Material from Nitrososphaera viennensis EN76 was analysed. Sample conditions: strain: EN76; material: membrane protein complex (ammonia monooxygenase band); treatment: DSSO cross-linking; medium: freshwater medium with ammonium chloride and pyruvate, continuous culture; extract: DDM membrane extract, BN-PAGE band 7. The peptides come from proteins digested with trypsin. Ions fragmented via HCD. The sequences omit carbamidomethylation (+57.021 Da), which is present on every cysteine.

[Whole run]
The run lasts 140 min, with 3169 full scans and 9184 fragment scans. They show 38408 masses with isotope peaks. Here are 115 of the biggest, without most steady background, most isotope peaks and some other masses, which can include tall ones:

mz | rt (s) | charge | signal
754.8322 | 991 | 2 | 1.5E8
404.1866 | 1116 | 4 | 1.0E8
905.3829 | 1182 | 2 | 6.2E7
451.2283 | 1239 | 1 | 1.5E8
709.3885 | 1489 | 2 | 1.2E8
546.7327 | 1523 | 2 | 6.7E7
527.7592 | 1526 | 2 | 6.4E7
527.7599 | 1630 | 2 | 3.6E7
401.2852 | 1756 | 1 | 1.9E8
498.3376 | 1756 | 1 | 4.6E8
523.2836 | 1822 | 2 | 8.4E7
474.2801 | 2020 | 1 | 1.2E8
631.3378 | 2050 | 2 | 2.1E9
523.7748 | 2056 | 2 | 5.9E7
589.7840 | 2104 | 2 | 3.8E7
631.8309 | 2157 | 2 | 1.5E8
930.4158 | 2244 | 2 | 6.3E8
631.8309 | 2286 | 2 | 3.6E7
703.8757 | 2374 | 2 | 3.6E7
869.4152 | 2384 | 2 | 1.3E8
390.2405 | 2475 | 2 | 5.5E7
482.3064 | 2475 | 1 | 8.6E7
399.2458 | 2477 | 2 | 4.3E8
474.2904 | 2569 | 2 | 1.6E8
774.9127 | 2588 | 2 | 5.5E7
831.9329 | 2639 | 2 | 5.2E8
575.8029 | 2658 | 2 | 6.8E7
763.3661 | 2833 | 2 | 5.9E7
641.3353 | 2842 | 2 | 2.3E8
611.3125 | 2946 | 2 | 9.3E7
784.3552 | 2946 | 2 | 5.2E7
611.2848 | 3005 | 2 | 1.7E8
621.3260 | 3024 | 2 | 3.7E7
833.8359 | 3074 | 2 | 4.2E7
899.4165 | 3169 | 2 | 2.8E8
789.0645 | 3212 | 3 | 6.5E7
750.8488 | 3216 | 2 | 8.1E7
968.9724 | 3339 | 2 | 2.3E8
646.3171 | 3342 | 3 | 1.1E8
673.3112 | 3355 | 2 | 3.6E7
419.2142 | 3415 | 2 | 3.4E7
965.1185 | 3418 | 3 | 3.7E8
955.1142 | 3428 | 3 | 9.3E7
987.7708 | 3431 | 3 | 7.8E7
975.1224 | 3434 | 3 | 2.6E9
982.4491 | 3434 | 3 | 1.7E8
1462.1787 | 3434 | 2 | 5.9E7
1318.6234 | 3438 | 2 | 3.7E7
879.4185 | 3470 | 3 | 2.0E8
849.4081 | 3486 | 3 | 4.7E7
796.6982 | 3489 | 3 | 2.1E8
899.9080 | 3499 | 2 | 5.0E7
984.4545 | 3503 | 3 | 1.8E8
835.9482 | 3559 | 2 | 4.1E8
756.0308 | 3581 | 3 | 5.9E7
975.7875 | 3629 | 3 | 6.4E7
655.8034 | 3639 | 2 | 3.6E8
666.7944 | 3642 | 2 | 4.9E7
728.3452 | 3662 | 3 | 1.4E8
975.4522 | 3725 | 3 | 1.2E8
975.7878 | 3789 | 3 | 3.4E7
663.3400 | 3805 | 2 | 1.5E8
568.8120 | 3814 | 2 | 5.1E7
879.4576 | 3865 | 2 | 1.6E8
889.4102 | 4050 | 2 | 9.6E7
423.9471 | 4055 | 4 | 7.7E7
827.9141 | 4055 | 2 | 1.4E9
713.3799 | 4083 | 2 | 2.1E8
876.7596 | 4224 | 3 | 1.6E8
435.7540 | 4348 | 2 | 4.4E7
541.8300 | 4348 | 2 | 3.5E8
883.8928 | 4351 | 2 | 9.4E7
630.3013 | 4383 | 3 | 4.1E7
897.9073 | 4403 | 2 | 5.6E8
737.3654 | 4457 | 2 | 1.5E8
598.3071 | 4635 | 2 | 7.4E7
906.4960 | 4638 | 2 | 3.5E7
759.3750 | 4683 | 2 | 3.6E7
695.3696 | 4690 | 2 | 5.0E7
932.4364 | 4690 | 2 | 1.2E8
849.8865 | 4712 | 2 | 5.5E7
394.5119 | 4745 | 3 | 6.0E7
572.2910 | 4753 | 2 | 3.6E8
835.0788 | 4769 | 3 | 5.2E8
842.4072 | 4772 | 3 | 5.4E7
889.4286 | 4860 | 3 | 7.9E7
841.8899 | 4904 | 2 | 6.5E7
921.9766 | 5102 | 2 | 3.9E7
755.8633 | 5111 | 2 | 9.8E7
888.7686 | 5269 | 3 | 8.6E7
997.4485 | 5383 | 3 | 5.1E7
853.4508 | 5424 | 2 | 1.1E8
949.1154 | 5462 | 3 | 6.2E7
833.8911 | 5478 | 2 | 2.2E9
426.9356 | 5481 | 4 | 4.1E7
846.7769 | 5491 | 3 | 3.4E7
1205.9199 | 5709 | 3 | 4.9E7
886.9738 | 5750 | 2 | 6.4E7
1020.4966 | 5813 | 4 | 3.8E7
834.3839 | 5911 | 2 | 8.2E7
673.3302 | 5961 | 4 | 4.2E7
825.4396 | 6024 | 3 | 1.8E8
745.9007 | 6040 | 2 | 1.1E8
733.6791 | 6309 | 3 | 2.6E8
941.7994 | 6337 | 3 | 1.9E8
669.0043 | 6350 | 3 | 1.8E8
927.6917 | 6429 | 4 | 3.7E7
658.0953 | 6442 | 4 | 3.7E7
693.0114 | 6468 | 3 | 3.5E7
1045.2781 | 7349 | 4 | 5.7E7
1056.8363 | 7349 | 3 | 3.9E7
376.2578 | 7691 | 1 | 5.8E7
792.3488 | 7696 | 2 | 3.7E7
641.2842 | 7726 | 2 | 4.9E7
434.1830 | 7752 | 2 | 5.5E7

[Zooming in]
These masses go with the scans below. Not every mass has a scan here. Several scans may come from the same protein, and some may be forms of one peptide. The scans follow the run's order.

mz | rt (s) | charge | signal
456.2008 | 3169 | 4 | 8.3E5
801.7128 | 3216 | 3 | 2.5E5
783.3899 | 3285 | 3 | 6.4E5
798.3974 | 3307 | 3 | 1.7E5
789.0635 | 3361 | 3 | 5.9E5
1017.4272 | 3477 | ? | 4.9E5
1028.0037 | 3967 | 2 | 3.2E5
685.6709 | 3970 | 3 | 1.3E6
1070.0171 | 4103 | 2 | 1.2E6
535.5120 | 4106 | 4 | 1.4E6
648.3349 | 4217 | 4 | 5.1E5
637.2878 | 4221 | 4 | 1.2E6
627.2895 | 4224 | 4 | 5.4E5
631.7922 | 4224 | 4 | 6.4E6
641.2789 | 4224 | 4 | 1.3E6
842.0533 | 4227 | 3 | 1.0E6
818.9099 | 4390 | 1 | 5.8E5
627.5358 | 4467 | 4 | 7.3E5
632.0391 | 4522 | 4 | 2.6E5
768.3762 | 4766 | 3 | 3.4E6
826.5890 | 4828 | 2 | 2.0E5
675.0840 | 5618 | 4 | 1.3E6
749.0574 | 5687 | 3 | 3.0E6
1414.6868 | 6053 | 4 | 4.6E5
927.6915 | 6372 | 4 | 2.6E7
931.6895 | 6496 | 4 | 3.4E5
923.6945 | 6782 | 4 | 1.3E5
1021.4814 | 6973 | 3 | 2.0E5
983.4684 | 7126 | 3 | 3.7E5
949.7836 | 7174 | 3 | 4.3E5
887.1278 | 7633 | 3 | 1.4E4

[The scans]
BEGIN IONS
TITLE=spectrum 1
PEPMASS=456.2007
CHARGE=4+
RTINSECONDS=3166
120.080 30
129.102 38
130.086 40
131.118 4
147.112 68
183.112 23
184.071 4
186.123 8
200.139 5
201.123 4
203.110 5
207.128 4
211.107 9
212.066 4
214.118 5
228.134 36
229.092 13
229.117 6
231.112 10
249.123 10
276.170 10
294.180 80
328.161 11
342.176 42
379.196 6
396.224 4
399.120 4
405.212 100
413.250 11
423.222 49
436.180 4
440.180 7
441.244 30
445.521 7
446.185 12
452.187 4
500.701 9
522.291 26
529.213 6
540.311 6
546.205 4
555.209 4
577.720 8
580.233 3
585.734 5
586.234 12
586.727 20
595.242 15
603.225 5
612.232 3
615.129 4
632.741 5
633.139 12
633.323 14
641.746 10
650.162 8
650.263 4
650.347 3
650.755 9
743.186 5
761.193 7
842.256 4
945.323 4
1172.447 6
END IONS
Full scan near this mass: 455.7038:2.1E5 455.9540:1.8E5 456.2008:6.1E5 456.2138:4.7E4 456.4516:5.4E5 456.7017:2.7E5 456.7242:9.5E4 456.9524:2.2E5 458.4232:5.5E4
Call: INNVVSM(ox)SDGDQVEFK with an aluminium ion in place of three protons (+23.958 Da); the site is not settled
Probability: 0.90
Runners-up: none found
Protein: Uncharacterized protein (NVIE_016740, A0A060HS03)
Peak assignments:
y1: 147.112
y2: 294.180
y3: 423.222
y4: 522.291
y5: 650.347
y11++: 641.746
b2: 228.134
b3: 342.176
b4: 441.244
b5: 540.311
b11: 1172.447
y1-H2O: 129.102
y1-NH3: 130.086
y2-H2O: 276.170
y3-H2O: 405.212
y3-H2O++: 203.110
y5-NH3: 633.323
y11-H2O++: 632.741
b2-NH3: 211.107
a2: 200.139
a4: 413.250
internal-NV-CO: 186.123
internal-VE-CO: 201.123
internal-NV: 214.118
internal-NN: 229.092
internal-VE: 229.117
internal-NNV: 328.161
Imm-F: 120.080

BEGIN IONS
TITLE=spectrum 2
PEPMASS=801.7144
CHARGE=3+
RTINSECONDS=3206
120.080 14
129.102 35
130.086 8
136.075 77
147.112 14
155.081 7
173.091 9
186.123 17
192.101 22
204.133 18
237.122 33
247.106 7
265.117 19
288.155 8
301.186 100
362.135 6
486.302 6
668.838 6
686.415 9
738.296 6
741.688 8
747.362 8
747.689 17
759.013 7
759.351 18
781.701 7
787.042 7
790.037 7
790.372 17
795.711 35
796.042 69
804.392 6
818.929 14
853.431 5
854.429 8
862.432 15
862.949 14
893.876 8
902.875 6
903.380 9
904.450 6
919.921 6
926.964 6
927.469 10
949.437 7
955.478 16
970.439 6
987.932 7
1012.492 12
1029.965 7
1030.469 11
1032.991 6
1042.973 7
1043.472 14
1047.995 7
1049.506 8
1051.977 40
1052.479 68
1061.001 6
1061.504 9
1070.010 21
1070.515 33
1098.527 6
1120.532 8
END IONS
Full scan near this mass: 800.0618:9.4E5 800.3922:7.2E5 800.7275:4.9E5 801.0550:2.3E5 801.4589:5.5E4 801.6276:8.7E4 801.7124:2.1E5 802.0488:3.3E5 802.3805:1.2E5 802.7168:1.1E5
Call: no peptide assigned

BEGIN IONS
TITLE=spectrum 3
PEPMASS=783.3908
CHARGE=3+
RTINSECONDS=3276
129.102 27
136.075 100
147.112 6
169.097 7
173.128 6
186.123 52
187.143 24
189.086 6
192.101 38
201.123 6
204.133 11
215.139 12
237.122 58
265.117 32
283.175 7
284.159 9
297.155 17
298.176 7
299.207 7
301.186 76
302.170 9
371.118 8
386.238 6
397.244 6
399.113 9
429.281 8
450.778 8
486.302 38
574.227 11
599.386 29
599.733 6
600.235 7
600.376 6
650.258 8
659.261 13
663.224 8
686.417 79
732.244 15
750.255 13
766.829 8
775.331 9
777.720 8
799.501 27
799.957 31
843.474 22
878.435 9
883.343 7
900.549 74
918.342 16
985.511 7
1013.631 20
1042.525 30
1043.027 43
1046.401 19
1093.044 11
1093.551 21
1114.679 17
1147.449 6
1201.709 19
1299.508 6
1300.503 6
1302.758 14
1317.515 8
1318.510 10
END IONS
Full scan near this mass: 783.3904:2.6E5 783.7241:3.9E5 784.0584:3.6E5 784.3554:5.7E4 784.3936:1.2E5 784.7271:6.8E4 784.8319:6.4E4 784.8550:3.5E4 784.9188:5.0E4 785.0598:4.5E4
Call: YTDN(-nh3)GESPAQTSTITISIGKPGK
Probability: 0.70
Runners-up: none found
Protein: Uncharacterized protein (NVIE_016740, A0A060HS03), if the peptide is right
Peak assignments:
y1: 147.112
y2: 204.133
y3: 301.186
y4: 429.281
y5: 486.302
y6: 599.386
y7: 686.417
y8: 799.501
y9: 900.549
y9++: 450.778
y10: 1013.631
y11: 1114.679
y12: 1201.709
y13: 1302.758
y16++: 799.957
y17++: 843.474
y21++: 1042.525
y22++: 1093.044
b2: 265.117
b6: 663.224
b7: 750.255
b9: 918.342
b10: 1046.401
b11: 1147.449
y1-H2O: 129.102
y2-H2O: 186.123
y3-H2O: 283.175
y3-NH3: 284.159
b7-H2O: 732.244
b13-H2O: 1317.515
b13-NH3: 1318.510
a2: 237.122
p-NH3+++: 777.720
internal-PA: 169.097
internal-IS-CO: 173.128
internal-TI-CO: 187.143
internal-TS: 189.086
internal-IS: 201.123
internal-TI: 215.139
internal-PAQ: 297.155
internal-IGK: 299.207
internal-STI: 302.170
internal-TDN(-nh3)G: 371.118
internal-SIGK: 386.238
internal-DN(-nh3)GE: 399.113
Imm-Y: 136.075
y21++ isotope: 1043.027
y22++ isotope: 1093.551

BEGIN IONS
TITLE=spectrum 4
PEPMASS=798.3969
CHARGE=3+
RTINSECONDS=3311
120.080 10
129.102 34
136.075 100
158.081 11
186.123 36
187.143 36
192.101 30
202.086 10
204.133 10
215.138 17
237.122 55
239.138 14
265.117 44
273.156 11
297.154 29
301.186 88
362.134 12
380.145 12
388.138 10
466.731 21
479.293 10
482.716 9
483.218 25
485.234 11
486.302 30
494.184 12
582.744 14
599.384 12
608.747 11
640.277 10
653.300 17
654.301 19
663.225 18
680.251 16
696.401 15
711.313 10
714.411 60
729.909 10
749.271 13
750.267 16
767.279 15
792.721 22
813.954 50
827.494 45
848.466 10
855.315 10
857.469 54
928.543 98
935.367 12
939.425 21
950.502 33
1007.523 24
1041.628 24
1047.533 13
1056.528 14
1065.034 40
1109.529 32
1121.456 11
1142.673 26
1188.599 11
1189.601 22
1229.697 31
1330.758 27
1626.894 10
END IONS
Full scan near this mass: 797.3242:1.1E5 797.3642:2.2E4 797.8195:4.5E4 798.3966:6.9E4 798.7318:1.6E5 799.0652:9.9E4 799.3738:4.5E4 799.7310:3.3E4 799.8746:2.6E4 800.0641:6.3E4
Call: YTDNGESPAQTSTITIS(fo)IGKPGK
Probability: 0.90
Runners-up: none found
Protein: Uncharacterized protein (NVIE_016740, A0A060HS03)
Peak assignments:
y2: 204.133
y3: 301.186
y5: 486.302
y6: 599.384
y7: 714.411
y8: 827.494
y9: 928.543
y10: 1041.628
y11: 1142.673
y12: 1229.697
y13: 1330.758
y14++: 729.909
y16: 1626.894
y16++: 813.954
y17++: 857.469
y19++: 950.502
y20++: 1007.523
y21++: 1065.034
b2: 265.117
b3: 380.145
b4: 494.184
b6: 680.251
b7: 767.279
b9: 935.367
y1-H2O: 129.102
y2-H2O: 186.123
y7-H2O: 696.401
y17-H2O++: 848.466
y21-NH3++: 1056.528
b3-H2O: 362.134
b6-NH3: 663.225
b7-H2O: 749.271
a2: 237.122
p-NH3+++: 792.721
internal-TI-CO: 187.143
internal-TI: 215.138
internal-PAQ: 297.154
internal-PAQTS: 485.234
Imm-Y: 136.075

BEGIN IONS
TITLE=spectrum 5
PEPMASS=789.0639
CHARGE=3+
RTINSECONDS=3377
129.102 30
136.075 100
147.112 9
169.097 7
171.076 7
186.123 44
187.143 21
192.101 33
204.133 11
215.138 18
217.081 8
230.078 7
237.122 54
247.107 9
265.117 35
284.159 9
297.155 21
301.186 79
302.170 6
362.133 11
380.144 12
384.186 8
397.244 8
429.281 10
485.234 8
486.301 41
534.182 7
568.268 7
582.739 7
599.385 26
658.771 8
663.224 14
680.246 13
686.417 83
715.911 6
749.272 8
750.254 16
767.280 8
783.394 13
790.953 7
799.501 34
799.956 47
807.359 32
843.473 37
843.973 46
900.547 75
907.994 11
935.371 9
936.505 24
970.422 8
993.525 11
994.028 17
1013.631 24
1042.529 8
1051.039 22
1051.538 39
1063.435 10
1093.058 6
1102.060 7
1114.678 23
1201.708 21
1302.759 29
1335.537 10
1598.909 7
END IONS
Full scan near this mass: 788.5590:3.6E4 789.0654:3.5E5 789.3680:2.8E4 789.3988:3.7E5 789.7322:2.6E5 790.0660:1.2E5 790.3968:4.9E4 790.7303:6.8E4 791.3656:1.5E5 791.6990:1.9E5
Compared with scan 4, this peptide measures about 28.00 Da lighter. Recurring here: scan 4's b3, b6, b7, b9, y2, y3, y5 and y6. Moved by the same mass: that scan's y7 to 686.417, y8 to 799.501, y9 to 900.547, y10 to 1013.631, y11 to 1114.678.
Call: YTDNGESPAQTSTITISIGKPGK
Probability: 0.99
Runners-up: none found
Protein: Uncharacterized protein (NVIE_016740, A0A060HS03)
Peak assignments:
y1: 147.112
y2: 204.133
y3: 301.186
y4: 429.281
y5: 486.301
y6: 599.385
y7: 686.417
y8: 799.501
y9: 900.547
y10: 1013.631
y11: 1114.678
y12: 1201.708
y13: 1302.759
y14++: 715.911
y16: 1598.909
y16++: 799.956
y17++: 843.473
y18++: 907.994
y19++: 936.505
y20++: 993.525
y21++: 1051.039
b2: 265.117
b3: 380.144
b6: 680.246
b7: 767.280
b9: 935.371
b10: 1063.435
y1-H2O: 129.102
y2-H2O: 186.123
y3-NH3: 284.159
y16-H2O++: 790.953
y21-NH3++: 1042.529
y22-NH3++: 1093.058
b2-H2O: 247.107
b3-H2O: 362.133
b5-NH3: 534.182
b6-NH3: 663.224
b7-H2O: 749.272
b7-NH3: 750.254
b13-NH3: 1335.537
a2: 237.122
p-NH3+++: 783.394
internal-PA: 169.097
internal-TI-CO: 187.143
internal-TI: 215.138
internal-TD: 217.081
internal-DN: 230.078
internal-PAQ: 297.155
internal-STI: 302.170
internal-SPAQ: 384.186
internal-PAQTS: 485.234
Imm-Y: 136.075
y17++ isotope: 843.973
y20++ isotope: 994.028
y21++ isotope: 1051.538

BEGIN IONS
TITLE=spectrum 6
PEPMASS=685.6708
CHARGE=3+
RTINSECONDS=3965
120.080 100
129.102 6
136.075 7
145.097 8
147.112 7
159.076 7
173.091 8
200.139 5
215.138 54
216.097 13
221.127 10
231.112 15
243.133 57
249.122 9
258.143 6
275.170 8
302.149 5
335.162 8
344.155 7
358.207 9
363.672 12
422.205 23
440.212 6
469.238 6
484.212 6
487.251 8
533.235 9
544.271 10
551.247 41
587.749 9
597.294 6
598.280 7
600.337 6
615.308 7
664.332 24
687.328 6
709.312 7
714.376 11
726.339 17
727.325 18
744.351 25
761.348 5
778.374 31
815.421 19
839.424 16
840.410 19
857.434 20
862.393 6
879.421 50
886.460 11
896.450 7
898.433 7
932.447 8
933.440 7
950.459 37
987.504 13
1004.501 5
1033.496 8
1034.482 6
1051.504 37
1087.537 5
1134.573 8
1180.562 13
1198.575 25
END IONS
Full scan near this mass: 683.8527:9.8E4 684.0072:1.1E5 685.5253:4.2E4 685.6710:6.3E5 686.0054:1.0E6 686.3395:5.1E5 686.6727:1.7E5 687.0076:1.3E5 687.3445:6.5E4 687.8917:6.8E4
Call: IETGANTGIFTATNIEM(ox)QK
Probability: 0.99
Runners-up: none found
Protein: Uncharacterized protein (NVIE_016740, A0A060HS03)
Peak assignments:
y1: 147.112
y2: 275.170
y3: 422.205
y4: 551.247
y5: 664.332
y6: 778.374
y7: 879.421
y7++: 440.212
y8: 950.459
y9: 1051.504
y10: 1198.575
b2: 243.133
b7: 687.328
b8: 744.351
b9: 857.434
b10: 1004.501
y1-H2O: 129.102
y2-NH3: 258.143
y3-CH4SO: 358.207
y4-CH4SO: 487.251
y4-H2O: 533.235
y5-CH4SO: 600.337
y6-CH4SO: 714.376
y6-NH3: 761.348
y7-CH4SO: 815.421
y7-NH3: 862.393
y8-CH4SO: 886.460
y8-H2O: 932.447
y8-NH3: 933.440
y9-CH4SO: 987.504
y9-H2O: 1033.496
y9-NH3: 1034.482
y10-CH4SO: 1134.573
y10-H2O: 1180.562
y17-NH3++: 898.433
b8-H2O: 726.339
b8-NH3: 727.325
b9-H2O: 839.424
b9-NH3: 840.410
b11-H2O: 1087.537
a2: 215.138
internal-TA-CO: 145.097
internal-TG: 159.076
internal-TA: 173.091
internal-NT: 216.097
internal-FT-CO: 221.127
internal-FT-H2O: 231.112
internal-FT: 249.122
internal-TGAN: 344.155
Imm-F: 120.080

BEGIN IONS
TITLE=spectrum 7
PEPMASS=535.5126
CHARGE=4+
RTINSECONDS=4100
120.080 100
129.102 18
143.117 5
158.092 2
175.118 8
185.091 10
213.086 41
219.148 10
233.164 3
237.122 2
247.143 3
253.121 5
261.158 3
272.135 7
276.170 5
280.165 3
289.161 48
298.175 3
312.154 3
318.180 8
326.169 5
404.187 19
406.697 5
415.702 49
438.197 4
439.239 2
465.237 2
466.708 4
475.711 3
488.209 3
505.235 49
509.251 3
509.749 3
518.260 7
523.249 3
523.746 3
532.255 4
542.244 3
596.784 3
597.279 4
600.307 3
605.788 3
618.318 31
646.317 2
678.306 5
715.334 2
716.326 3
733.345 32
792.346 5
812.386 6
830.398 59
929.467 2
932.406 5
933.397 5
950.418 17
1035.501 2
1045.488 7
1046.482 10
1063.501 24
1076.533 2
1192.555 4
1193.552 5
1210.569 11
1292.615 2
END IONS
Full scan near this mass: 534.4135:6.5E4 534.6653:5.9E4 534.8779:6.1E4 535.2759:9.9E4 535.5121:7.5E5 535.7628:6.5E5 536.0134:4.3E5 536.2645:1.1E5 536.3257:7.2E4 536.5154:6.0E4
Call: FKETGDNTGIFVPDITDNR
Probability: 0.95
Runners-up: KFETGDNTGIFVPDITDNR [0.05]
The order of two neighbouring residues is in doubt.
Protein: Uncharacterized protein (NVIE_016740, A0A060HS03)
Peak assignments under the best match:
y1: 175.118
y2: 289.161
y3: 404.187
y4: 505.235
y4++: 253.121
y5: 618.318
y6: 733.345
y7: 830.398
y7++: 415.702
y8: 929.467
y8++: 465.237
y9: 1076.533
b2: 276.170
b6: 678.306
b7: 792.346
b9: 950.418
b9++: 475.711
b10: 1063.501
b10++: 532.255
b11: 1210.569
b11++: 605.788
y1-NH3: 158.092
y2-NH3: 272.135
y4-NH3: 488.209
y5-H2O: 600.307
y6-H2O: 715.334
y7-H2O: 812.386
y7-H2O++: 406.697
b8-H2O++: 438.197
b9-H2O: 932.406
b9-NH3: 933.397
b9-H2O++: 466.708
b10-H2O: 1045.488
b10-NH3: 1046.482
b10-H2O++: 523.249
b10-NH3++: 523.746
b11-H2O: 1192.555
b11-NH3: 1193.552
b11-H2O++: 596.784
b11-NH3++: 597.279
b12-NH3: 1292.615
b12-H2O++: 646.317
a10: 1035.501
internal-PD-CO: 185.091
internal-PD: 213.086
internal-FV-CO: 219.148
internal-IF-CO: 233.164
internal-FV: 247.143
internal-IF: 261.158
internal-VPD: 312.154
internal-GIF: 318.180
internal-PDI: 326.169
internal-PDITD: 542.244
Imm-F: 120.080

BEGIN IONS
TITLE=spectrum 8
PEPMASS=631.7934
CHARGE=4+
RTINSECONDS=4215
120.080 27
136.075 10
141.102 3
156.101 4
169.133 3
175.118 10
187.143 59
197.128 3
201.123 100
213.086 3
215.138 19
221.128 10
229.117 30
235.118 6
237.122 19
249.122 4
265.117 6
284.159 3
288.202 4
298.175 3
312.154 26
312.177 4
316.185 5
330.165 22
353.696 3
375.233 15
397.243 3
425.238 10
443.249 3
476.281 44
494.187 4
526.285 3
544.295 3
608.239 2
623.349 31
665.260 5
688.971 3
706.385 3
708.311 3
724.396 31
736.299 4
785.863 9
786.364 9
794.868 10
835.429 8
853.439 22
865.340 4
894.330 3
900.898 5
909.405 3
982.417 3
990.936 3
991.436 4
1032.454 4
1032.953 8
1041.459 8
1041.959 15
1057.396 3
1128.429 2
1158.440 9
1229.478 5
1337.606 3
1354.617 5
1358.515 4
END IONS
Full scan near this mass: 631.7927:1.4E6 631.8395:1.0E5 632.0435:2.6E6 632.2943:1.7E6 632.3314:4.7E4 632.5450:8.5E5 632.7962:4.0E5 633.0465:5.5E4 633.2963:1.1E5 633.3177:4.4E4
Call: DITITYNDPHGDSNGAETFTSIR
Probability: 0.99
Runners-up: none found
Protein: Uncharacterized protein (NVIE_016740, A0A060HS03)
Peak assignments:
y1: 175.118
y2: 288.202
y3: 375.233
y4: 476.281
y5: 623.349
y5++: 312.177
y6: 724.396
y7: 853.439
y13: 1354.617
y15++: 794.868
y17++: 909.405
y18++: 990.936
y19++: 1041.459
b2: 229.117
b3: 330.165
b4: 443.249
b5: 544.295
y6-H2O: 706.385
y6-H2O++: 353.696
y7-H2O: 835.429
y15-H2O++: 785.863
y18-NH3++: 982.417
y19-H2O++: 1032.454
y19-NH3++: 1032.953
b3-H2O: 312.154
b4-H2O: 425.238
b5-H2O: 526.285
a2: 201.123
internal-IT-CO: 187.143
internal-IT-H2O: 197.128
internal-DP: 213.086
internal-IT: 215.138
internal-TF-CO: 221.128
internal-PH: 235.118
internal-TY-CO: 237.122
internal-TF: 249.122
internal-TY: 265.117
internal-TIT-H2O: 298.175
internal-TIT: 316.185
internal-TYND: 494.187
internal-PHGDSN: 608.239
Imm-F: 120.080
Imm-Y: 136.075
y15-H2O++ isotope: 786.364
y18++ isotope: 991.436
y19++ isotope: 1041.959

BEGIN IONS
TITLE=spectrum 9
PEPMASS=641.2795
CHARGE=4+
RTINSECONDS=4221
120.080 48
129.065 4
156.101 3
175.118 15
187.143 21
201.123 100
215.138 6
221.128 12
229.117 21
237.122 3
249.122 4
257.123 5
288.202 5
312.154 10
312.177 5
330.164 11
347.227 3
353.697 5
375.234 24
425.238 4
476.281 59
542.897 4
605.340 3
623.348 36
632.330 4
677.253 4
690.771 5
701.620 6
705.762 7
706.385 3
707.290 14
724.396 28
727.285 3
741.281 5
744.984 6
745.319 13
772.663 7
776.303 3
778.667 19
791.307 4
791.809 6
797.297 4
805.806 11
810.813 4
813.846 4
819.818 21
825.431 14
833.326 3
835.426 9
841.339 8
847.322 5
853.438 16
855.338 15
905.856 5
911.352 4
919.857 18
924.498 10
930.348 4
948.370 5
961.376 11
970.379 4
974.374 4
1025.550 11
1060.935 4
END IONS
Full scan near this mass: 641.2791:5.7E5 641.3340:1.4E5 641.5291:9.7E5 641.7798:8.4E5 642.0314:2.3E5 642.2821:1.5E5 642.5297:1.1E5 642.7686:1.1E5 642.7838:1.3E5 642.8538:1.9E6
Relative to scan 8, this peptide measures about 37.94 Da heavier. Shared peaks include that scan's y1, y2, y3, y4, y5, y5++, y6 and y7. Moved by the same mass, divided by the ion's charge: that scan's y15++ to 813.846.
Call: DITITYNDPHGDSNGAETFTSIR with a calcium ion in place of two protons (+37.947 Da); the site is not settled
Probability: 0.90
Runners-up: none found
Protein: Uncharacterized protein (NVIE_016740, A0A060HS03)
Peak assignments:
y1: 175.118
y2: 288.202
y3: 375.234
y4: 476.281
y5: 623.348
y5++: 312.177
y6: 724.396
y7: 853.438
y15++: 813.846
y15+++: 542.897
y19+++: 707.290
y20+++: 744.984
y21+++: 778.667
b2: 229.117
b3: 330.164
b12++: 690.771
b14++: 791.307
b15++: 819.818
b16++: 855.338
b17++: 919.857
b18++: 970.379
y5-H2O: 605.340
y6-H2O: 706.385
y6-H2O++: 353.697
y7-H2O: 835.426
b3-H2O: 312.154
b4-H2O: 425.238
b15-H2O++: 810.813
b17-NH3++: 911.352
b18-H2O++: 961.376
a2: 201.123
internal-GA: 129.065
internal-IT-CO: 187.143
internal-IT: 215.138
internal-TF-CO: 221.128
internal-TF: 249.122
Imm-F: 120.080
y20+++ isotope: 745.319
b14++ isotope: 791.809

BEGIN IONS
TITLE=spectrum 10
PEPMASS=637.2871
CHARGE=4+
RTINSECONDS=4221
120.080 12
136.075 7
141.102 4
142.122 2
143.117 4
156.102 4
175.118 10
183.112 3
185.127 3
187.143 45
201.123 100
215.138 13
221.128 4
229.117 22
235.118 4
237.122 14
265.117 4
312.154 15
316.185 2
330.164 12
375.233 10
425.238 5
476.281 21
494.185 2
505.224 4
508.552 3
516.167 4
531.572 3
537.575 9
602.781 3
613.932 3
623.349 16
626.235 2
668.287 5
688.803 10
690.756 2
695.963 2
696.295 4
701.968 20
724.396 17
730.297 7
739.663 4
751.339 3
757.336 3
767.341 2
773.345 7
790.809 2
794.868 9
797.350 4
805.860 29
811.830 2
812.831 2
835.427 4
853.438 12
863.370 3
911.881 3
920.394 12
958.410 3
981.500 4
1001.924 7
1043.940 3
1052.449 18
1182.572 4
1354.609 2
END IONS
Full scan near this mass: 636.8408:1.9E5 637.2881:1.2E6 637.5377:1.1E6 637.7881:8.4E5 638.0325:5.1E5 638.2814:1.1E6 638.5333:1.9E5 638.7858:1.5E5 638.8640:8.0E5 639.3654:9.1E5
Relative to scan 8, the neutral mass is about 21.97 Da heavier. Recurring here: scan 8's b2, b3, y1, y3, y4, y5, y6 and y7. Moved by the same mass, divided by the ion's charge: scan 8's y15++ to 805.860, y17++ to 920.394, y18++ to 1001.924, y19++ to 1052.449.
Call: DITITYNDPHGDSNGAETFTSIR + a sodium ion in place of a proton (+21.982 Da) (site open)
Probability: 0.90
Runners-up: none found
Protein: Uncharacterized protein (NVIE_016740, A0A060HS03)
Peak assignments:
y1: 175.118
y3: 375.233
y4: 476.281
y5: 623.349
y6: 724.396
y7: 853.438
y9: 981.500
y11: 1182.572
y13++: 688.803
y14++: 757.336
y14+++: 505.224
y15++: 805.860
y15+++: 537.575
y16++: 863.370
y17++: 920.394
y17+++: 613.932
y18++: 1001.924
y18+++: 668.287
y19++: 1052.449
y19+++: 701.968
y20+++: 739.663
y21+++: 773.345
b2: 229.117
b3: 330.164
b15++: 811.830
b17++: 911.881
y7-H2O: 835.427
y15-NH3++: 797.350
y19-NH3++: 1043.940
b3-H2O: 312.154
b4-H2O: 425.238
a2: 201.123
internal-IT-CO: 187.143
internal-IT: 215.138
internal-PH: 235.118
internal-TY-CO: 237.122
internal-TY: 265.117
internal-TIT: 316.185
internal-TYND: 494.185
Imm-F: 120.080
Imm-Y: 136.075

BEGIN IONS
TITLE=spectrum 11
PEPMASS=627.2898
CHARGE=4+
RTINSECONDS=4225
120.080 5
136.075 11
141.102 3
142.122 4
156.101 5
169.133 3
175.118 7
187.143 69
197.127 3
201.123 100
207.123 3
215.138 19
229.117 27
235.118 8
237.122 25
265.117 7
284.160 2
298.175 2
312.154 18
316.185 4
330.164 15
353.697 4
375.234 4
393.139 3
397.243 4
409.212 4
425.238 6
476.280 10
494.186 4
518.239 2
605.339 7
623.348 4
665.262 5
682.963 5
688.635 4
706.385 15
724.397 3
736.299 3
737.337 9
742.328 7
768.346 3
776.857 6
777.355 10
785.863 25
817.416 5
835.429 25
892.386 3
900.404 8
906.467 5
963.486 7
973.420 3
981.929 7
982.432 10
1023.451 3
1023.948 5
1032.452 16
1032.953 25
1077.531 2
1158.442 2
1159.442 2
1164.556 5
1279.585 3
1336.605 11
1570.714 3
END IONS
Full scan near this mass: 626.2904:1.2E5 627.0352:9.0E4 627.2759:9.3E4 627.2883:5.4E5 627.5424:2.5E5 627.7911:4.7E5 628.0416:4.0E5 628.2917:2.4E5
Against scan 8, this peptide measures about 18.01 Da lighter. Recurring here: that scan's b2, b3, y1, y3, y4 and y5. Shifted by that mass, divided by the ion's charge: that scan's y6 to 706.385, y7 to 835.429, y13 to 1336.605, y15++ to 785.863, y17++ to 900.404.
Call: DITITYNDPHGDSNGAET(-h2o)FTSIR
Probability: 0.80
Runners-up: none found
Protein: Uncharacterized protein (NVIE_016740, A0A060HS03), if the peptide is right
Peak assignments:
y1: 175.118
y3: 375.234
y4: 476.280
y5: 623.348
y6: 706.385
y6++: 353.697
y7: 835.429
y8: 906.467
y9: 963.486
y10: 1077.531
y11: 1164.556
y12: 1279.585
y13: 1336.605
y14++: 737.337
y15: 1570.714
y15++: 785.863
y17++: 900.404
y18++: 981.929
y19++: 1032.452
y19+++: 688.635
b2: 229.117
b3: 330.164
y5-H2O: 605.339
y7-H2O: 817.416
y7-H2O++: 409.212
y15-H2O++: 776.857
y15-NH3++: 777.355
y18-NH3++: 973.420
y19-H2O++: 1023.451
y19-NH3++: 1023.948
b3-H2O: 312.154
b4-H2O: 425.238
a2: 201.123
internal-IT-CO: 187.143
internal-IT-H2O: 197.127
internal-PH-CO: 207.123
internal-IT: 215.138
internal-PH: 235.118
internal-TY-CO: 237.122
internal-TY: 265.117
internal-TIT-H2O: 298.175
internal-TIT: 316.185
internal-YND: 393.139
internal-TYND: 494.186
Imm-F: 120.080
Imm-Y: 136.075
y18++ isotope: 982.432
y19++ isotope: 1032.953

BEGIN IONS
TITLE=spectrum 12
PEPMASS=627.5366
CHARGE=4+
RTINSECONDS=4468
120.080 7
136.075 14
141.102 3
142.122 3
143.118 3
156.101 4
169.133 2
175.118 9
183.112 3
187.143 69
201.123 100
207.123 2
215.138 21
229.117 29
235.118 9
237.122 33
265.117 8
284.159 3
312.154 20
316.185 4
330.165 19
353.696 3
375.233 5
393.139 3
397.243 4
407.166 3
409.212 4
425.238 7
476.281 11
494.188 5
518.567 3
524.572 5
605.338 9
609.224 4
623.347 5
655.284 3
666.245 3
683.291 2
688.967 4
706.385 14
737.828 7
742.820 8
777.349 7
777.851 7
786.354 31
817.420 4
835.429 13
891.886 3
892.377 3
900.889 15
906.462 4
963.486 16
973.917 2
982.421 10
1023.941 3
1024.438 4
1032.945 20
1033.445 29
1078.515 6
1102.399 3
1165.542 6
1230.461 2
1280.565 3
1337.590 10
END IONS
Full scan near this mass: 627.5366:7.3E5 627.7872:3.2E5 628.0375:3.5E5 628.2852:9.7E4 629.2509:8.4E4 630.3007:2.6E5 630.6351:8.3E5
Relative to scan 8, the neutral mass is about 17.03 Da lighter. Shared peaks include that scan's b2, b3, y1, y3, y4 and y5. Shifted by that mass, divided by the ion's charge: that scan's y13 to 1337.590, y15++ to 786.354, y17++ to 900.889, y18++ to 982.421, y19++ to 1032.945.
Call: DITITYNDPHGDSN(-nh3)GAETFTSIR
Probability: 0.70
Runners-up: none found
Protein: Uncharacterized protein (NVIE_016740, A0A060HS03), if the peptide is right
Peak assignments:
y1: 175.118
y3: 375.233
y4: 476.281
y5: 623.347
y10: 1078.515
y11: 1165.542
y12: 1280.565
y13: 1337.590
y14++: 737.828
y15++: 786.354
y15+++: 524.572
y17++: 900.889
y18++: 982.421
y18+++: 655.284
y19++: 1032.945
y19+++: 688.967
b2: 229.117
b3: 330.165
b17++: 892.377
y5-H2O: 605.338
y6-H2O: 706.385
y6-H2O++: 353.696
y7-H2O: 835.429
y8-H2O: 906.462
y9-H2O: 963.486
y15-H2O++: 777.349
y17-H2O++: 891.886
y19-H2O++: 1023.941
y19-NH3++: 1024.438
b3-H2O: 312.154
b4-H2O: 425.238
a2: 201.123
internal-IT-CO: 187.143
internal-PH-CO: 207.123
internal-IT: 215.138
internal-PH: 235.118
internal-TY-CO: 237.122
internal-TY: 265.117
internal-TIT: 316.185
internal-YND: 393.139
internal-DPHG: 407.166
internal-TYND: 494.188
Imm-F: 120.080
Imm-Y: 136.075
y15-H2O++ isotope: 777.851
y19++ isotope: 1033.445

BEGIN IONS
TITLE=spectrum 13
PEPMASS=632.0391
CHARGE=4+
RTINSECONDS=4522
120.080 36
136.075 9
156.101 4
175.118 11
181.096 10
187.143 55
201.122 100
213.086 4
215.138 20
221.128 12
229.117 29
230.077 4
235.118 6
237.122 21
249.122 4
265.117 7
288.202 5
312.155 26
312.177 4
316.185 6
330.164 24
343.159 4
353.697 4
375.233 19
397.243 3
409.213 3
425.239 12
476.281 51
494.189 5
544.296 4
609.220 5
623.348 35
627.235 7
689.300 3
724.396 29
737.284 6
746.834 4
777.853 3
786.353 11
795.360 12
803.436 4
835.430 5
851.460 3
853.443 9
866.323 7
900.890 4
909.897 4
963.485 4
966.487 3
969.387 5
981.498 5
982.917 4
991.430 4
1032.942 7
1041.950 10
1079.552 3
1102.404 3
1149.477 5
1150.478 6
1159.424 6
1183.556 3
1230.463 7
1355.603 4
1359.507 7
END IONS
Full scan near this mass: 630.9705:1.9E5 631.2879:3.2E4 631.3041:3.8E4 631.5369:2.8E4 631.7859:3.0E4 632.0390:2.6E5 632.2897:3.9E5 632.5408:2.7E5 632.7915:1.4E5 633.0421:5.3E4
Compared with scan 8, this peptide measures about 0.98 Da heavier. Recurring here: scan 8's y1, y2, y3, y4, y5, y5++, y6 and y7. Shifted by that mass, divided by the ion's charge: that scan's y13 to 1355.603, y15++ to 795.360, y17++ to 909.897, y18++ to 991.430, y19++ to 1041.950.
Call: DITITYNDPHGDSN(deam)GAETFTSIR
Probability: 0.95
Runners-up: none found
Protein: Uncharacterized protein (NVIE_016740, A0A060HS03)
Peak assignments:
y1: 175.118
y2: 288.202
y3: 375.233
y4: 476.281
y5: 623.348
y5++: 312.177
y6: 724.396
y7: 853.443
y9: 981.498
y11: 1183.556
y13: 1355.603
y14++: 746.834
y15++: 795.360
y17++: 909.897
y18++: 991.430
y19++: 1041.950
b2: 229.117
b3: 330.164
b5: 544.296
y6-H2O++: 353.697
y7-H2O: 835.430
y9-H2O: 963.485
y15-H2O++: 786.353
y17-H2O++: 900.890
y18-NH3++: 982.917
y19-H2O++: 1032.942
b3-H2O: 312.155
b4-H2O: 425.239
a2: 201.122
internal-IT-CO: 187.143
internal-DP: 213.086
internal-IT: 215.138
internal-TF-CO: 221.128
internal-ND: 230.077
internal-PH: 235.118
internal-TY-CO: 237.122
internal-TF: 249.122
internal-TY: 265.117
internal-TIT: 316.185
internal-TYND: 494.189
internal-PHGDSN(deam): 609.220
Imm-F: 120.080
Imm-Y: 136.075

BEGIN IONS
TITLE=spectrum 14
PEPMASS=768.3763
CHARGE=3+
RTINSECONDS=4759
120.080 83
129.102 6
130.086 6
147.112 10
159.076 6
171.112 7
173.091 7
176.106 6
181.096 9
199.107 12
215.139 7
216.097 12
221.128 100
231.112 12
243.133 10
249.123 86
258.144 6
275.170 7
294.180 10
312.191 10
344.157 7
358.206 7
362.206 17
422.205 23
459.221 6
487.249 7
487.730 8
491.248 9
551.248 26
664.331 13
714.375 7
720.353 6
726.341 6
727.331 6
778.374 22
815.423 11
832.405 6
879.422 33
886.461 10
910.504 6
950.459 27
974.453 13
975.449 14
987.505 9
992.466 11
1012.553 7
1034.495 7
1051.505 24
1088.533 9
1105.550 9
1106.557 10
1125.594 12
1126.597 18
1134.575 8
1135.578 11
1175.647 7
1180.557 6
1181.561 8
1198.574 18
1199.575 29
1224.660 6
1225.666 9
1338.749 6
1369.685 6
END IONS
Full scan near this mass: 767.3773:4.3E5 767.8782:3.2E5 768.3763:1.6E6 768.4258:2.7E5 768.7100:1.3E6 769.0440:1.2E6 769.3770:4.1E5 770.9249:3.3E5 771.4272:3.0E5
Compared with scan 6, the neutral mass is about 248.12 Da heavier. The peaks in common include scan 6's y3, y4, y5, y6, y7, y8, y9 and y10. Moved by the same mass: scan 6's b2 to 491.248 (b4 here), b8 to 992.466 (b10 here), b9 to 1105.550 (b11 here).
Call: TFIETGANTGIFTATNIEM(ox)QK
Probability: 0.99
Runners-up: none found
Protein: Uncharacterized protein (NVIE_016740, A0A060HS03)
Peak assignments:
y1: 147.112
y2: 275.170
y3: 422.205
y4: 551.248
y5: 664.331
y6: 778.374
y7: 879.422
y8: 950.459
y9: 1051.505
y10: 1198.574
b2: 249.123
b3: 362.206
b4: 491.248
b7: 720.353
b10: 992.466
b11: 1105.550
y1-H2O: 129.102
y1-NH3: 130.086
y2-NH3: 258.144
y3-CH4SO: 358.206
y4-CH4SO: 487.249
y6-CH4SO: 714.375
y7-CH4SO: 815.423
y8-CH4SO: 886.461
y9-CH4SO: 987.505
y10-CH4SO: 1134.575
y10-H2O: 1180.557
b2-H2O: 231.112
b10-H2O: 974.453
a2: 221.128
internal-TG: 159.076
internal-GI: 171.112
internal-TA: 173.091
internal-IE-CO: 215.139
internal-NT: 216.097
internal-IE: 243.133
internal-TGAN: 344.157
Imm-F: 120.080
b10-H2O isotope: 975.449
b11 isotope: 1106.557
y10-CH4SO isotope: 1135.578
y10-H2O isotope: 1181.561

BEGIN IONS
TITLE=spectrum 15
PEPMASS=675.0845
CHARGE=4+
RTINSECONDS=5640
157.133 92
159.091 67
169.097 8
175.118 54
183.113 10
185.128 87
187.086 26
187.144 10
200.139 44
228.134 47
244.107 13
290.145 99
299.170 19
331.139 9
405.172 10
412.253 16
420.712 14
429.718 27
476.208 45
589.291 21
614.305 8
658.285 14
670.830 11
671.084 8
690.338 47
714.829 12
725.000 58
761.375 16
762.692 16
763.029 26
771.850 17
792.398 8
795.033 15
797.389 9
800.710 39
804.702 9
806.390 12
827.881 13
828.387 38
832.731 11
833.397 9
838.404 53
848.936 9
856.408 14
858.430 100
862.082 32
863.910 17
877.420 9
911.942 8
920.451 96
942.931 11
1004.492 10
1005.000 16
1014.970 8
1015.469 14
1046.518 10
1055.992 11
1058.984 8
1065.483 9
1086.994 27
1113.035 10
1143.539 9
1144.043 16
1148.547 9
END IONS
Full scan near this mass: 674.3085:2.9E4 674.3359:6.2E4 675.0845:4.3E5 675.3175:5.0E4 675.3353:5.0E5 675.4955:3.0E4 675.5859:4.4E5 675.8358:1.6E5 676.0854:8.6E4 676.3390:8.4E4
Call: IAINLGSSSTVGATSITLDPATIADDR, carrying a calcium ion in place of two protons (+37.947 Da) at an undetermined site
Probability: 0.90
Runners-up: none found
Protein: Uncharacterized protein (NVIE_016740, A0A060HS03)
Peak assignments:
y1: 175.118
y2: 290.145
y3: 405.172
y4: 476.208
y5: 589.291
y6: 690.338
y7: 761.375
y8: 858.430
y8++: 429.718
y16++: 827.881
y17++: 877.420
y20++: 1014.970
y22++: 1086.994
y23++: 1143.539
b2: 185.128
b4: 412.253
y8-H2O++: 420.712
a2: 157.133
p-NH3++++: 670.830
internal-PA: 169.097
internal-IN-CO: 200.139
internal-IN: 228.134
internal-AIN: 299.170
p-NH3++++ isotope: 671.084
y20++ isotope: 1015.469
y23++ isotope: 1144.043

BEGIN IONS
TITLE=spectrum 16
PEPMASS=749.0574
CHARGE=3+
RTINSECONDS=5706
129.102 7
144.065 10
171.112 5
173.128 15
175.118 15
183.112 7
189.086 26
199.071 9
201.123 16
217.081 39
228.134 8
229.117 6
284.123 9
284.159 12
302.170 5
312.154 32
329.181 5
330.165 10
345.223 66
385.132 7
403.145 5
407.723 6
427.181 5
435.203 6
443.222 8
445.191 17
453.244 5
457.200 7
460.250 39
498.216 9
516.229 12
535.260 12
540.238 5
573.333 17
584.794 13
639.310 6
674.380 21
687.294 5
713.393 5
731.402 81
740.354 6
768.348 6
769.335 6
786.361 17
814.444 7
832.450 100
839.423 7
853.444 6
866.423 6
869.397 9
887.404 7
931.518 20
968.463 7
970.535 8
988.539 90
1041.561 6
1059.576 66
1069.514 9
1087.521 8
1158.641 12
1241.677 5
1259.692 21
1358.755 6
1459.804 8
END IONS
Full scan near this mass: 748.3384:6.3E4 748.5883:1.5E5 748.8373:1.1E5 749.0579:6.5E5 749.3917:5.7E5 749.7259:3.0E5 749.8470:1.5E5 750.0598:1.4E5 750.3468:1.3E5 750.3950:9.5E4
Call: DTIDAGNVTVTVAGVTGTLN(deam)GIR
Probability: 0.98
Runners-up: none found
Protein: Uncharacterized protein (NVIE_016740, A0A060HS03)
Peak assignments:
y1: 175.118
y3: 345.223
y4: 460.250
y5: 573.333
y6: 674.380
y7: 731.402
y8: 832.450
y9: 931.518
y10: 988.539
y11: 1059.576
y12: 1158.641
y13: 1259.692
y14: 1358.755
y15: 1459.804
b2: 217.081
b3: 330.165
b4: 445.191
b5: 516.229
b7: 687.294
b8: 786.361
b9: 887.404
b11: 1087.521
y4-NH3: 443.222
y6-NH3++: 329.181
y7-H2O: 713.393
y8-H2O: 814.444
y8-H2O++: 407.723
y10-H2O: 970.535
y11-H2O: 1041.561
y13-H2O: 1241.677
b2-H2O: 199.071
b3-H2O: 312.154
b4-H2O: 427.181
b5-H2O: 498.216
b8-H2O: 768.348
b8-NH3: 769.335
b9-H2O: 869.397
b10-H2O: 968.463
b11-H2O: 1069.514
a2: 189.086
a3: 302.170
internal-VA: 171.112
internal-VT-CO: 173.128
internal-VT-H2O: 183.112
internal-VT: 201.123
internal-VAG: 228.134
internal-ID: 229.117

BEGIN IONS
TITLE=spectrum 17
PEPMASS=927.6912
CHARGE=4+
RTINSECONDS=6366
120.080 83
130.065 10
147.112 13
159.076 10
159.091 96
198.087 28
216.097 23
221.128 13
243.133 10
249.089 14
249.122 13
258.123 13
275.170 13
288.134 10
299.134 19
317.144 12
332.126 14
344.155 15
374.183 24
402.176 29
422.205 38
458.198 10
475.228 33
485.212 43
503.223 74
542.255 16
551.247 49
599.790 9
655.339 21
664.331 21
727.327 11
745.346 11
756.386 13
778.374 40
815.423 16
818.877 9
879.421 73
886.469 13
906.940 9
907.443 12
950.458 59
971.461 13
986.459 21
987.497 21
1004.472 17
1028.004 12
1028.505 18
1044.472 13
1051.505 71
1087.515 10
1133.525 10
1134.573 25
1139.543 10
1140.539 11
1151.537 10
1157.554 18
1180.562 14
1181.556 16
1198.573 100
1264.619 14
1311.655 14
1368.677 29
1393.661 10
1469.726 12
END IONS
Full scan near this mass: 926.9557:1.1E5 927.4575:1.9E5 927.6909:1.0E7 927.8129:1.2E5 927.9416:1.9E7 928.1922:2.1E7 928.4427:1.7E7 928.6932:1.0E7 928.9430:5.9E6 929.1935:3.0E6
Relative to scan 14, this peptide measures about 1404.63 Da heavier. Recurring here: that scan's y3, y4, y5, y6, y7, y8, y9 and y10.
Call: GSAWTPTTGNAITM(ox)TFIETGANTGIFTATNIEM(ox)QK
Probability: 0.99
Runners-up: none found
Protein: Uncharacterized protein (NVIE_016740, A0A060HS03)
Peak assignments:
y1: 147.112
y2: 275.170
y3: 422.205
y4: 551.247
y5: 664.331
y6: 778.374
y7: 879.421
y8: 950.458
y9: 1051.505
y10: 1198.573
y10++: 599.790
y11: 1311.655
y12: 1368.677
y13: 1469.726
y17++: 906.940
y18++: 971.461
y19++: 1028.004
b3: 216.097
b4: 402.176
b5: 503.223
b11: 1044.472
b12: 1157.554
y7-CH4SO: 815.423
y10-CH4SO: 1134.573
y10-H2O: 1180.562
y10-NH3: 1181.556
b3-H2O: 198.087
b5-H2O: 485.212
b12-H2O: 1139.543
a4: 374.183
a5: 475.228
internal-SA: 159.076
internal-TF-CO: 221.128
internal-IE: 243.133
internal-TM(ox): 249.089
internal-TF: 249.122
internal-AW: 258.123
internal-WT: 288.134
internal-TGNA: 344.155
internal-PTTGNA: 542.255
Imm-F: 120.080
Imm-W: 159.091
y17++ isotope: 907.443
y19++ isotope: 1028.505
b12-H2O isotope: 1140.539

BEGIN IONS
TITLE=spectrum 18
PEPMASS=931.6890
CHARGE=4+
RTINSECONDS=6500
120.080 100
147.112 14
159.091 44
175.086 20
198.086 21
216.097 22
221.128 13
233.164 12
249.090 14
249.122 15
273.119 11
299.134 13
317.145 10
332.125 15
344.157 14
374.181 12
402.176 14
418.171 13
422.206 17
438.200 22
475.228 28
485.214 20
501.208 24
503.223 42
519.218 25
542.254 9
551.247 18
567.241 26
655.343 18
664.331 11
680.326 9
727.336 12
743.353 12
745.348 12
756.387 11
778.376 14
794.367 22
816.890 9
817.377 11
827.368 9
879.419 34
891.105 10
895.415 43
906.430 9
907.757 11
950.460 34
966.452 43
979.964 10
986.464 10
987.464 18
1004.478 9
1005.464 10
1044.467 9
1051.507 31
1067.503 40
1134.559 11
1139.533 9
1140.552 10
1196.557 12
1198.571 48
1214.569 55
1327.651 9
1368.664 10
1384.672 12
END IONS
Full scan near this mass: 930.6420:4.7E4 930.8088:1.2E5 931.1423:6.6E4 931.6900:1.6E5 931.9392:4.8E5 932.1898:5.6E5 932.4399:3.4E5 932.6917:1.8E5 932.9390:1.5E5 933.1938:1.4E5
Call: GSAWTPTTGNAITM(ox)TFIETGANTGIFTATNIEM(diox)QK
Probability: 0.40
Runners-up: none found
Protein: Uncharacterized protein (NVIE_016740, A0A060HS03), if the peptide is right
Peak assignments:
y1: 147.112
y3: 438.200
y4: 567.241
y5: 680.326
y6: 794.367
y7: 895.415
y8: 966.452
y9: 1067.503
y10: 1214.569
y11: 1327.651
y11++: 664.331
y12: 1384.672
b3: 216.097
b4: 402.176
b5: 503.223
b11: 1044.467
y10-H2O: 1196.557
y17-NH3++: 906.430
b3-H2O: 198.086
b5-H2O: 485.214
b12-H2O: 1139.533
a4: 374.181
a5: 475.228
internal-TF-CO: 221.128
internal-TM(ox): 249.090
internal-TF: 249.122
internal-TGN: 273.119
internal-TGNA: 344.157
internal-PTTGNA: 542.254
Imm-F: 120.080
Imm-W: 159.091

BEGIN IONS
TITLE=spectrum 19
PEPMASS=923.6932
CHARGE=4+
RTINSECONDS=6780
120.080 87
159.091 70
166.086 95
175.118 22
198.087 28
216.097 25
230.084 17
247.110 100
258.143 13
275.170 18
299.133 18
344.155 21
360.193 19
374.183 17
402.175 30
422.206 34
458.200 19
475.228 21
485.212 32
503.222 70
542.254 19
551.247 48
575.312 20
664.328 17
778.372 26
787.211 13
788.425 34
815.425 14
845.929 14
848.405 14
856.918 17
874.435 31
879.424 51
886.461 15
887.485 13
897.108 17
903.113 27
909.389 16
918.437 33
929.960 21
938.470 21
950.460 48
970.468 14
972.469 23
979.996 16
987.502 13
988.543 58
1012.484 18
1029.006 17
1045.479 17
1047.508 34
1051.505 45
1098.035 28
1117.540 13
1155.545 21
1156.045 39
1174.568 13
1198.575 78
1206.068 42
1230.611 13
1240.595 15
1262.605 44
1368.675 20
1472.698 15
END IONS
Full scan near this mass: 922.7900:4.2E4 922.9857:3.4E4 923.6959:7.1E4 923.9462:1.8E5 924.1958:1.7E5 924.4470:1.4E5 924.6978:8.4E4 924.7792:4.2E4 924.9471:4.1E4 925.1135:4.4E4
Relative to scan 17, this peptide measures about 15.99 Da lighter. The peaks in common include scan 17's y4, y5, y6, y7, y8, y9, y10 and y12.
Call: GSAWTPTTGNAITMTFIETGANTGIFTATNIEM(ox)QK
Probability: 0.90
Runners-up: none found
Protein: Uncharacterized protein (NVIE_016740, A0A060HS03)
Peak assignments:
y2: 275.170
y3: 422.206
y4: 551.247
y5: 664.328
y6: 778.372
y7: 879.424
y8: 950.460
y9: 1051.505
y10: 1198.575
y12: 1368.675
b3: 216.097
b4: 402.175
b5: 503.222
y2-NH3: 258.143
y7-CH4SO: 815.425
y8-CH4SO: 886.461
y9-CH4SO: 987.502
b3-H2O: 198.087
b5-H2O: 485.212
b13-H2O: 1240.595
a4: 374.183
a5: 475.228
internal-TGNA: 344.155
internal-PTTGNA: 542.254
Imm-F: 120.080
Imm-W: 159.091

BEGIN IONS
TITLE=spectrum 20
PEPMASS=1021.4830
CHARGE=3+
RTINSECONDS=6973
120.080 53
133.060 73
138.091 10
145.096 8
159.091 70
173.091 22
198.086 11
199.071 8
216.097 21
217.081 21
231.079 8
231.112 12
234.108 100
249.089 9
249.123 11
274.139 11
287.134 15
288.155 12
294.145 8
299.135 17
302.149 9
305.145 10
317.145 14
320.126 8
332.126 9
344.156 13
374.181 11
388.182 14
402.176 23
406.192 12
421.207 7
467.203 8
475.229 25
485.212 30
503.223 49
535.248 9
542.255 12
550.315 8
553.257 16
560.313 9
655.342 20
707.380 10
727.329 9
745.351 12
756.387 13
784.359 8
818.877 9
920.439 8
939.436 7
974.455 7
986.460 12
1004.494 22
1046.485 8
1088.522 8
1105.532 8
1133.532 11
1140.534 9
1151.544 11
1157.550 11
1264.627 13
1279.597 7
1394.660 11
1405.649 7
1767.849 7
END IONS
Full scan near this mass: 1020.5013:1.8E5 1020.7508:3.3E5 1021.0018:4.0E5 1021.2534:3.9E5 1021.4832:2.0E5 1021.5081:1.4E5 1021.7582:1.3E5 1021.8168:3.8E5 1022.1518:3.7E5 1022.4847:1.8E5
Compared with scan 19, the neutral mass is about 629.32 Da lighter. Shared peaks include that scan's b3, b4 and b5.
Call: GSAWTPTTGNAITM(ox)TFIETGANTGIFTATN
Probability: 0.90
Runners-up: none found
Protein: Uncharacterized protein (NVIE_016740, A0A060HS03)
Peak assignments:
y1: 133.060
y2: 234.108
y3: 305.145
y4: 406.192
y5: 553.257
b3: 216.097
b4: 402.176
b5: 503.223
b12: 1157.550
y2-NH3: 217.081
y3-H2O: 287.134
y4-H2O: 388.182
y5-H2O: 535.248
y9-H2O: 920.439
b3-H2O: 198.086
b5-H2O: 485.212
b8-H2O: 784.359
b12-NH3: 1140.534
a4: 374.181
a5: 475.229
internal-TA-CO: 145.096
internal-TA: 173.091
internal-TM(ox)-H2O: 231.079
internal-TF-H2O: 231.112
internal-TM(ox): 249.089
internal-TF: 249.123
internal-TAT: 274.139
internal-TGNA: 344.156
internal-FTAT: 421.207
internal-PTTGNA: 542.255
Imm-F: 120.080
Imm-W: 159.091

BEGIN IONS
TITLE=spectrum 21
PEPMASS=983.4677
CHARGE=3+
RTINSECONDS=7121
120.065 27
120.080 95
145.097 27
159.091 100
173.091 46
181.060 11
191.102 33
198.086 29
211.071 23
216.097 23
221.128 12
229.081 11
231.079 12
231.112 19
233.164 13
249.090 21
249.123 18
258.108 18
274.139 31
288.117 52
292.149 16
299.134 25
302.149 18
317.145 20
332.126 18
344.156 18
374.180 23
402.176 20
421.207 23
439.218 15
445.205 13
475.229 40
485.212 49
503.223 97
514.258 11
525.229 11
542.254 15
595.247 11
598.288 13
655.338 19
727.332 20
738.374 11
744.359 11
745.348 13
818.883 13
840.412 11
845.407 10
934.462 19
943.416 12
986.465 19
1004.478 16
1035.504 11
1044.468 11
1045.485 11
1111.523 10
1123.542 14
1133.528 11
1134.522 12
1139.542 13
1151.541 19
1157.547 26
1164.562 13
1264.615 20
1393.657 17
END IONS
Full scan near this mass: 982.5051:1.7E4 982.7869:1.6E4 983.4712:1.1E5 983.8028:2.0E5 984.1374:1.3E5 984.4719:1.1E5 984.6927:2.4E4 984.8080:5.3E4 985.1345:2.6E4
Against scan 20, the neutral mass is about 114.05 Da lighter. Recurring here: that scan's b3, b4, b5 and b12. Moved by the same mass: scan 20's y2 to 120.065 (y1 here), y3 to 191.102 (y2 here), y4 to 292.149 (y3 here), y5 to 439.218 (y4 here).
Call: GSAWTPTTGNAITM(ox)TFIETGANTGIFTAT
Probability: 0.90
Runners-up: none found
Protein: Uncharacterized protein (NVIE_016740, A0A060HS03)
Peak assignments:
y1: 120.065
y2: 191.102
y3: 292.149
y4: 439.218
b3: 216.097
b4: 402.176
b5: 503.223
b11: 1044.468
b12: 1157.547
y2-H2O: 173.091
y3-H2O: 274.139
y4-H2O: 421.207
y10-H2O: 934.462
y11-H2O: 1035.504
b3-H2O: 198.086
b5-H2O: 485.212
b12-H2O: 1139.542
a4: 374.180
a5: 475.229
internal-TF-CO: 221.128
internal-TM(ox)-H2O: 231.079
internal-TF-H2O: 231.112
internal-TM(ox): 249.090
internal-TF: 249.123
internal-ETG: 288.117
internal-TGNA: 344.156
internal-PTTGNA: 542.254
Imm-F: 120.080
Imm-W: 159.091

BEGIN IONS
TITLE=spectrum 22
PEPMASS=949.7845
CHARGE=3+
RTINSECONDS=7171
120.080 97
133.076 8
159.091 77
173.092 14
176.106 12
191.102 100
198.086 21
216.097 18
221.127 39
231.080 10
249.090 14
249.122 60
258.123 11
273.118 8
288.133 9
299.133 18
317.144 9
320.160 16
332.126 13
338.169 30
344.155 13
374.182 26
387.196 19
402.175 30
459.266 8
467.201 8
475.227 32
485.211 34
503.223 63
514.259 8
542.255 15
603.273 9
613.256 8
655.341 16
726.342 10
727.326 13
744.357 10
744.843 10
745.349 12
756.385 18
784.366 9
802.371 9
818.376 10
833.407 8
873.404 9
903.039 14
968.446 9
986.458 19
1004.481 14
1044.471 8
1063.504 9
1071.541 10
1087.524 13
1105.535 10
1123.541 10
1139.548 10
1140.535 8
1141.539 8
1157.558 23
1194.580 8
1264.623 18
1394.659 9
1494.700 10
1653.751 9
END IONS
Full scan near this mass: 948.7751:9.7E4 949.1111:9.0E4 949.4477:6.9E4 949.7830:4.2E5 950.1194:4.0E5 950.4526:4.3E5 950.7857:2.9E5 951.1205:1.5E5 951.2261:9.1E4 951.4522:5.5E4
Compared with scan 21, this peptide measures about 101.05 Da lighter. Recurring here: scan 21's b3, b4, b5, b11 and b12. Shifted by that mass: scan 21's y3 to 191.102 (y2 here), y4 to 338.169 (y3 here).
Call: GSAWTPTTGNAITM(ox)TFIETGANTGIFTA
Probability: 0.90
Runners-up: none found
Protein: Uncharacterized protein (NVIE_016740, A0A060HS03)
Peak assignments:
y2: 191.102
y3: 338.169
b3: 216.097
b4: 402.175
b5: 503.223
b8: 802.371
b11: 1044.471
b12: 1157.558
b16: 1653.751
y2-H2O: 173.092
y3-H2O: 320.160
y9-H2O: 833.407
y11-H2O: 1063.504
b3-H2O: 198.086
b5-H2O: 485.211
b8-H2O: 784.366
b12-H2O: 1139.548
b12-NH3: 1140.535
a4: 374.182
a5: 475.227
internal-TF-CO: 221.127
internal-TM(ox)-H2O: 231.080
internal-TM(ox): 249.090
internal-TF: 249.122
internal-AW: 258.123
internal-TGN: 273.118
internal-WT: 288.133
internal-TGNA: 344.155
internal-PTTGNA: 542.255
Imm-F: 120.080
Imm-W: 159.091
b12-NH3 isotope: 1141.539

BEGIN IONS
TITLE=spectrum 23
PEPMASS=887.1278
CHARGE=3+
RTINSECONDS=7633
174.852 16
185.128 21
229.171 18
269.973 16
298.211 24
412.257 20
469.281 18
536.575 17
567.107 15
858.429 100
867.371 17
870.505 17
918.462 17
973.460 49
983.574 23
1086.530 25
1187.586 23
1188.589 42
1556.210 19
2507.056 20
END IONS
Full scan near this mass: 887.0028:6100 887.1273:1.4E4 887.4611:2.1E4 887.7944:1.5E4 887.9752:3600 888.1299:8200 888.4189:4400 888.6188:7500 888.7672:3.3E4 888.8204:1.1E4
Relative to scan 15, the neutral mass is about 37.95 Da lighter. The peaks in common include scan 15's b2, b4 and y8.
Call: IAINLGSSSTVGATSITLDPATIADDR
Probability: 0.90
Runners-up: none found
Protein: Uncharacterized protein (NVIE_016740, A0A060HS03)
Peak assignments:
y8: 858.429
y9: 973.460
y10: 1086.530
y11: 1187.586
b2: 185.128
b3: 298.211
b4: 412.257

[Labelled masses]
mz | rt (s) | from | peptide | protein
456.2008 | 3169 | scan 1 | INNVVSM(ox)SDGDQVEFK + an aluminium ion in place of three protons (+23.958 Da) (site open) | Uncharacterized protein (A0A060HS03)
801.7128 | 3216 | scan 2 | unknown | -
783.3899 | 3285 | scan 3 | YTDN(-nh3)GESPAQTSTITISIGKPGK (uncertain) | Uncharacterized protein (A0A060HS03), if the peptide is right
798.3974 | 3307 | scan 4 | YTDNGESPAQTSTITIS(fo)IGKPGK | Uncharacterized protein (A0A060HS03)
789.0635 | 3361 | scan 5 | YTDNGESPAQTSTITISIGKPGK | Uncharacterized protein (A0A060HS03)
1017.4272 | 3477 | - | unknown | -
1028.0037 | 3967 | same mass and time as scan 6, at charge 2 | IETGANTGIFTATNIEM(ox)QK | Uncharacterized protein (A0A060HS03)
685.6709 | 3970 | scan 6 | IETGANTGIFTATNIEM(ox)QK | Uncharacterized protein (A0A060HS03)
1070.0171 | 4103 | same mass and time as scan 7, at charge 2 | FKETGDNTGIFVPDITDNR | Uncharacterized protein (A0A060HS03)
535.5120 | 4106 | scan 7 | FKETGDNTGIFVPDITDNR | Uncharacterized protein (A0A060HS03)
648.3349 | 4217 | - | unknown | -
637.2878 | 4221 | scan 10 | DITITYNDPHGDSNGAETFTSIR + a sodium ion in place of a proton (+21.982 Da) (site open) | Uncharacterized protein (A0A060HS03)
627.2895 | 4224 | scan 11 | DITITYNDPHGDSNGAET(-h2o)FTSIR (uncertain) | Uncharacterized protein (A0A060HS03), if the peptide is right
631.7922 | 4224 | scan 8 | DITITYNDPHGDSNGAETFTSIR | Uncharacterized protein (A0A060HS03)
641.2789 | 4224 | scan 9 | DITITYNDPHGDSNGAETFTSIR plus a calcium ion in place of two protons (+37.947 Da), site not determined | Uncharacterized protein (A0A060HS03)
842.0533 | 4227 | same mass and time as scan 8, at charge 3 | DITITYNDPHGDSNGAETFTSIR | Uncharacterized protein (A0A060HS03)
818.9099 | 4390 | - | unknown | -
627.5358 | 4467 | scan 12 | DITITYNDPHGDSN(-nh3)GAETFTSIR (uncertain) | Uncharacterized protein (A0A060HS03), if the peptide is right
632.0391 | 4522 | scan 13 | DITITYNDPHGDSN(deam)GAETFTSIR | Uncharacterized protein (A0A060HS03)
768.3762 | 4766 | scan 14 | TFIETGANTGIFTATNIEM(ox)QK | Uncharacterized protein (A0A060HS03)
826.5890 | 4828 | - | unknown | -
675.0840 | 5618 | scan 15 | IAINLGSSSTVGATSITLDPATIADDR with a calcium ion in place of two protons (+37.947 Da) (unlocalised) | Uncharacterized protein (A0A060HS03)
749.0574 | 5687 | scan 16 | DTIDAGNVTVTVAGVTGTLN(deam)GIR | Uncharacterized protein (A0A060HS03)
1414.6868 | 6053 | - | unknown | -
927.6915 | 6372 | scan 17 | GSAWTPTTGNAITM(ox)TFIETGANTGIFTATNIEM(ox)QK | Uncharacterized protein (A0A060HS03)
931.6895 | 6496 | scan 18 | GSAWTPTTGNAITM(ox)TFIETGANTGIFTATNIEM(diox)QK (only a guess) | Uncharacterized protein (A0A060HS03), if the peptide is right
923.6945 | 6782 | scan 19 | GSAWTPTTGNAITMTFIETGANTGIFTATNIEM(ox)QK | Uncharacterized protein (A0A060HS03)
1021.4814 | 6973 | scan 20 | GSAWTPTTGNAITM(ox)TFIETGANTGIFTATN | Uncharacterized protein (A0A060HS03)
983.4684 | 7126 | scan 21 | GSAWTPTTGNAITM(ox)TFIETGANTGIFTAT | Uncharacterized protein (A0A060HS03)
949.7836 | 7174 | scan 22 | GSAWTPTTGNAITM(ox)TFIETGANTGIFTA | Uncharacterized protein (A0A060HS03)
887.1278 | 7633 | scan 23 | IAINLGSSSTVGATSITLDPATIADDR | Uncharacterized protein (A0A060HS03)

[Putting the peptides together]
- Scans 1, 4, 5, 6, 7, 8, 9, 10, 13, 14, 15, 16, 17, 19, 20, 21, 22 and 23: 12 peptides of Uncharacterized protein (NVIE_016740, A0A060HS03). These scans cover residues 362-453 and 523-596 of its 1202 residues. Scans 3, 11, 12 and 18 may belong here too.